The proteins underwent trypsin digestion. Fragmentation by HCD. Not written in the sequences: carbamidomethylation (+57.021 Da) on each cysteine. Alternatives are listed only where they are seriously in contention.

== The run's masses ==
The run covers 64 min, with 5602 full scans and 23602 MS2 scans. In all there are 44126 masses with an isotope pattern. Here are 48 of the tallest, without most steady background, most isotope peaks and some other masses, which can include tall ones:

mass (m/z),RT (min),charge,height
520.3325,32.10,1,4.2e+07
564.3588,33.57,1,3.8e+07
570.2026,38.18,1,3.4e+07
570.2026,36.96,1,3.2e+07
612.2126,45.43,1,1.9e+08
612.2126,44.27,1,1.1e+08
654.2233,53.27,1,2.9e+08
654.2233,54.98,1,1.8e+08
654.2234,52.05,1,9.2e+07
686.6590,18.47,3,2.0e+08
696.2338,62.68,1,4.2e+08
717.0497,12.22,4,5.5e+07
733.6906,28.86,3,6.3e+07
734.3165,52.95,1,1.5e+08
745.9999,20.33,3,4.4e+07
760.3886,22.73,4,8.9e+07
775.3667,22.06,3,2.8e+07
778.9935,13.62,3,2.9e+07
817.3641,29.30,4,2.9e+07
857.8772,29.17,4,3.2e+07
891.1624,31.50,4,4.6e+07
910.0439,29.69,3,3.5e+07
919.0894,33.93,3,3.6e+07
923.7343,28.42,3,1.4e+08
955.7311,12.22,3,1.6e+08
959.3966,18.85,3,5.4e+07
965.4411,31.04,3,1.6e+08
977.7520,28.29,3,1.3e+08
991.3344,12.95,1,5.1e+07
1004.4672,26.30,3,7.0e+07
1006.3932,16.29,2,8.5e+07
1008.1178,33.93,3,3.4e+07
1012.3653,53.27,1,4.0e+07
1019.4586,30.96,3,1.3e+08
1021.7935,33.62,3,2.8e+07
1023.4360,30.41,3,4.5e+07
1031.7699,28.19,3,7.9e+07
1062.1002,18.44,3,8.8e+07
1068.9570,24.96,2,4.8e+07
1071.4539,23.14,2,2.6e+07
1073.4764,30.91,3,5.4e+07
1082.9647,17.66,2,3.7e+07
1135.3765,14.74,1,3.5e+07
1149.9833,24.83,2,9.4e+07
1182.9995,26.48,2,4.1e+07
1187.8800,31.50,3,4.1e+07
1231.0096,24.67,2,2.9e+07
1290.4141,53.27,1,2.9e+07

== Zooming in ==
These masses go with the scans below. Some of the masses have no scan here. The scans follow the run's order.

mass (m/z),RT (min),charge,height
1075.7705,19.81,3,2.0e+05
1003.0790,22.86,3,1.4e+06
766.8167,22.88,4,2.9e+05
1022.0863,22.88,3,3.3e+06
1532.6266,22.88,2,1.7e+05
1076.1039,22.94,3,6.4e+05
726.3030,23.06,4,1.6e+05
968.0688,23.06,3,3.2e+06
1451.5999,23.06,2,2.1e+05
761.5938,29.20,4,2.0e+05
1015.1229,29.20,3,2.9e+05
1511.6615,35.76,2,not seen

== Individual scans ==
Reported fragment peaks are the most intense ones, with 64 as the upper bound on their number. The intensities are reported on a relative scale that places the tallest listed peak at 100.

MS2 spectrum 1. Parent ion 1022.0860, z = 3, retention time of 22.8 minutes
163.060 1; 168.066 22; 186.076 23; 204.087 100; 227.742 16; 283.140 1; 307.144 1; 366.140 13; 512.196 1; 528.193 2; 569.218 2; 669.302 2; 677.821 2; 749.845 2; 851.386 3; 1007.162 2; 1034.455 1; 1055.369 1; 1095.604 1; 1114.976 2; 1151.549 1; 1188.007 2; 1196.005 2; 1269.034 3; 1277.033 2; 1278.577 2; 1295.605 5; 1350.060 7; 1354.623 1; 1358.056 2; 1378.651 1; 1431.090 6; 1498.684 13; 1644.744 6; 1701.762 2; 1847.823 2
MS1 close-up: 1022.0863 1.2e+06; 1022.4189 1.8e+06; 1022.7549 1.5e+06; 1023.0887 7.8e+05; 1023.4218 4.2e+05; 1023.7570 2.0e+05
Peak labels: 307.144 (y2 +CK); 669.302 (y5 +NFT); 1151.549 (y10); 168.066 (oxonium HexNAc-2H2O); 186.076 (oxonium HexNAc-H2O); 204.087 (oxonium HexNAc); 366.140 (oxonium HexHexNAc); 512.196 (oxonium HexHexNAcFuc); 528.193 (oxonium Hex2HexNAc); 749.845 (Y1^2); 851.386 (Y2^2); 1295.605 (Y0); 1498.684 (Y1); 1644.744 (Y1+Fuc); 1701.762 (Y2); 1847.823 (Y2+Fuc); 283.140 (int PGQ)
Proposed peptide: GSPGQTVN[Glycan:HexNAc4Hex5Fuc1]FTCK
Reliability: 90%

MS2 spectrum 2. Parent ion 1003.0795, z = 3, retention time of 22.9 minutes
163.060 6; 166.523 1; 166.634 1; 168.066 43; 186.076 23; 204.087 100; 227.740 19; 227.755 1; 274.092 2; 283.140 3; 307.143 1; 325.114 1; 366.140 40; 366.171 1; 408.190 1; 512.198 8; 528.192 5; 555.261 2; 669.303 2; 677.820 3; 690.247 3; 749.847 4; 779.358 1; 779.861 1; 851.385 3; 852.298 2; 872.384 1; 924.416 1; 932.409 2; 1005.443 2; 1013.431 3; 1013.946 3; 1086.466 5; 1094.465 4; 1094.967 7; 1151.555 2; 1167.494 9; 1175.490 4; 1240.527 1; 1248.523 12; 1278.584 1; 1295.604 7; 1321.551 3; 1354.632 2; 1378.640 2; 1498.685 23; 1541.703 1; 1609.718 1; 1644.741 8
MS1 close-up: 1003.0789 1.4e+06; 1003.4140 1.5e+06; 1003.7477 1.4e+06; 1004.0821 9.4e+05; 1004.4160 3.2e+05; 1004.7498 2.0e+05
Peak labels: 307.143 (y2 +CK); 408.190 (y3 +T); 555.261 (y4 +F); 669.303 (y5 +N); 1151.555 (y10); 168.066 (oxonium HexNAc-2H2O); 186.076 (oxonium HexNAc-H2O); 204.087 (oxonium HexNAc); 366.140 (oxonium HexHexNAc); 512.198 (oxonium HexHexNAcFuc); 528.192 (oxonium Hex2HexNAc); 749.847 (Y1^2); 851.385 (Y2^2); 924.416 (Y2+Fuc^2); 932.409 (Y3^2); 1013.431 (Y4^2); 1094.465 (Y5^2); 1295.604 (Y0); 1498.685 (Y1); 1644.741 (Y1+Fuc); 283.140 (int PGQ); 1094.967 (Y5^2 isotope)
Proposed peptide: GSPGQTVNFTCK plus an N-glycan near 1712 Da; its composition is open
Reliability: 90%

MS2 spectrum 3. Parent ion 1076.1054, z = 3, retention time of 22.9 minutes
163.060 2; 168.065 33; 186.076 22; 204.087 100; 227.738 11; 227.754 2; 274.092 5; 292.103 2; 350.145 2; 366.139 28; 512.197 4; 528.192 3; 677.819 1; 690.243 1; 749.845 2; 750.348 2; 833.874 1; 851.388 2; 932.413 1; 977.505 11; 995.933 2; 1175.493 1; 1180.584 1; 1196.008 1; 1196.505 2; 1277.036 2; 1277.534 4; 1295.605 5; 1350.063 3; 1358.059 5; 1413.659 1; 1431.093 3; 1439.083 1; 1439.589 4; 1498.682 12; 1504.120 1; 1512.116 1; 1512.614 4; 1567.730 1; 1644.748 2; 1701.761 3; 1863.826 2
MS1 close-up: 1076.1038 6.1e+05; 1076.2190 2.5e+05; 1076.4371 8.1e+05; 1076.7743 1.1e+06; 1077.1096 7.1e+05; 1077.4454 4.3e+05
Peak labels: nothing assigned
Proposed peptide: none found

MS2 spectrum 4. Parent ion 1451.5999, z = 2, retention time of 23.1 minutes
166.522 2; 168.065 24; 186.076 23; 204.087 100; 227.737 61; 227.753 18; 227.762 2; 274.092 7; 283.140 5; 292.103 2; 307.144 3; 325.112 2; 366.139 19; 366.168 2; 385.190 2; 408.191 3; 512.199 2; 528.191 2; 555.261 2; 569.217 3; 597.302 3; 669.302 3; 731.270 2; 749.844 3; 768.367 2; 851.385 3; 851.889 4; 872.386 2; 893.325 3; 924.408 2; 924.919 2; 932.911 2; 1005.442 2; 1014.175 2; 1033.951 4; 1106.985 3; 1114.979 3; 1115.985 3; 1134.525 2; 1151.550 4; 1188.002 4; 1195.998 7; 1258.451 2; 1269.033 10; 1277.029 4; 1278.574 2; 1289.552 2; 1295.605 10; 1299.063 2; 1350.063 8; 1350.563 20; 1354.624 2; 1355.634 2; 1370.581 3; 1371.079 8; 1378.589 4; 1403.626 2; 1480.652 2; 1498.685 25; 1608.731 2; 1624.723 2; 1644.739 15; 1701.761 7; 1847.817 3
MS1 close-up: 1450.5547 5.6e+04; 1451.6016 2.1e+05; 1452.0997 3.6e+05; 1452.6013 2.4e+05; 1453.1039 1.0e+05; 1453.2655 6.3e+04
Peak labels: 307.144 (y2 +CK); 408.191 (y3 +T); 555.261 (y4 +F); 669.302 (y5 +N); 768.367 (y6 +V); 1151.550 (y10); 1134.525 (y10-NH3); 168.065 (oxonium HexNAc-2H2O); 186.076 (oxonium HexNAc-H2O); 204.087 (oxonium HexNAc); 366.139 (oxonium HexHexNAc); 512.199 (oxonium HexHexNAcFuc); 528.191 (oxonium Hex2HexNAc); 749.844 (Y1^2); 851.385 (Y2^2); 924.408 (Y2+Fuc^2); 1295.605 (Y0); 1498.685 (Y1); 1644.739 (Y1+Fuc); 1701.761 (Y2); 1847.817 (Y2+Fuc); 283.140 (int PGQ); 597.302 (int PGQTVN); 851.889 (Y2^2 isotope)
Proposed peptide: GSPGQTVNFTCK carrying about 1607 Da of N-glycan of unsettled composition
Reliability: 90%

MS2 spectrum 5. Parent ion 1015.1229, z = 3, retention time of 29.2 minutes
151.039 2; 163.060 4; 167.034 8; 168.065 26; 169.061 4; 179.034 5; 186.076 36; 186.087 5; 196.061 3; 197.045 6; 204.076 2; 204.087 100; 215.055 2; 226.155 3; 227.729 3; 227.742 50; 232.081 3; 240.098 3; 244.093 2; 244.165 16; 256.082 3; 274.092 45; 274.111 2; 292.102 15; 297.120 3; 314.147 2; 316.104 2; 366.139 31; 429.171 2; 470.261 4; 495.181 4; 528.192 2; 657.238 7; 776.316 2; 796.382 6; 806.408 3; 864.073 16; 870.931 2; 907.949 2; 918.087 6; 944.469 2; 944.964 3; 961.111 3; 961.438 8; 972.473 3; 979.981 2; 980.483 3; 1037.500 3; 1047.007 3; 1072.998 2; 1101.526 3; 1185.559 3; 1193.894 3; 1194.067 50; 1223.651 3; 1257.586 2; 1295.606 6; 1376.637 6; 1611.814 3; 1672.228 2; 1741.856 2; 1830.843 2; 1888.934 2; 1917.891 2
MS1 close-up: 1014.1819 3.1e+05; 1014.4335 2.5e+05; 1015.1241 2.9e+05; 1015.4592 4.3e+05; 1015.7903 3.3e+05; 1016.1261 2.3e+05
Peak labels: 244.165 (y2 +PK); 470.261 (y4 +PE); 1223.651 (y11); 1611.814 (y15); 806.408 (y15^2); 870.931 (y16^2 +E); 944.469 (y17^2 +F); 979.981 (y18^2 +A); 1037.500 (y19^2 +D); 1101.526 (y20^2 +Q); 186.087 (b2 +GQ); 314.147 (b3 +Q); 429.171 (b4 +D); 776.316 (b7 +AFE); 226.155 (y2-H2O); 169.061 (b2-NH3); 297.120 (b3-NH3); 168.065 (oxonium HexNAc-2H2O); 186.076 (oxonium HexNAc-H2O); 204.087 (oxonium HexNAc); 274.092 (oxonium NeuAc-H2O); 292.102 (oxonium NeuAc); 366.139 (oxonium HexHexNAc); 657.238 (oxonium HexHexNAcNeuAc); 796.382 (Y0^3); 864.073 (Y1^3); 1194.067 (Y0^2); 1295.606 (Y1^2); 244.093 (int QD); 944.964 (y17^2 isotope); 980.483 (y18^2 isotope)
Proposed peptide: GQQDAFEGTTEGPRPQAFPEPK + O-linked sugar of composition HexNAc1Hex1NeuAc1 (+656.228 Da) (site open)
Reliability: 90%

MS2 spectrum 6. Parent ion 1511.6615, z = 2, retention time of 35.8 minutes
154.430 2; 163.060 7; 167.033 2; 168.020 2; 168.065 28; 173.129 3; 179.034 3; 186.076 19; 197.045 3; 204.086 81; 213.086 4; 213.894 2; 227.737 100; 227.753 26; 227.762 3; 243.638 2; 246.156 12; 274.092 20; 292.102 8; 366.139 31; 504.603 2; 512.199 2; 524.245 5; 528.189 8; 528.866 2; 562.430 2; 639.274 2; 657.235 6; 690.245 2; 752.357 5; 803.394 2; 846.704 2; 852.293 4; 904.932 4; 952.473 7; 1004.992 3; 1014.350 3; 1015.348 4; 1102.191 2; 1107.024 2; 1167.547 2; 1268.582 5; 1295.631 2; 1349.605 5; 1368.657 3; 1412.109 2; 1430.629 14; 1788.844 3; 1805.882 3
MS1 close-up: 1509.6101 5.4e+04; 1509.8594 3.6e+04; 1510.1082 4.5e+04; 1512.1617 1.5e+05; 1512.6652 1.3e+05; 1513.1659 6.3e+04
Peak labels: nothing assigned
Proposed peptide: unidentified

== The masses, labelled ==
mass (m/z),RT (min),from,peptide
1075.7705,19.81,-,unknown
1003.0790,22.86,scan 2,"GSPGQTVNFTCK with an N-glycan of about 1712 Da, composition not settled"
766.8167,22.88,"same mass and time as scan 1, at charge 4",GSPGQTVN[Glycan:HexNAc4Hex5Fuc1]FTCK
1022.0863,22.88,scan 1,GSPGQTVN[Glycan:HexNAc4Hex5Fuc1]FTCK
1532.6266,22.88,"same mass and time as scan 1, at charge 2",GSPGQTVN[Glycan:HexNAc4Hex5Fuc1]FTCK
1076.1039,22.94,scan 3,unknown
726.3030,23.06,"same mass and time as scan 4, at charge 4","GSPGQTVNFTCK, glycosylated (about 1607 Da of glycan, composition uncertain)"
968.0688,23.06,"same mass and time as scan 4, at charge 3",GSPGQTVNFTCK carrying about 1607 Da of N-glycan of unsettled composition
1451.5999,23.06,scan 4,GSPGQTVNFTCK carrying about 1607 Da of N-glycan of unsettled composition
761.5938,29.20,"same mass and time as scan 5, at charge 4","GQQDAFEGTTEGPRPQAFPEPK and O-linked sugar of composition HexNAc1Hex1NeuAc1 (+656.228 Da), position not fixed by the fragments"
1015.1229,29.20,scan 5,GQQDAFEGTTEGPRPQAFPEPK with O-linked sugar of composition HexNAc1Hex1NeuAc1 (+656.228 Da); the site is not settled
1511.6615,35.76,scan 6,unknown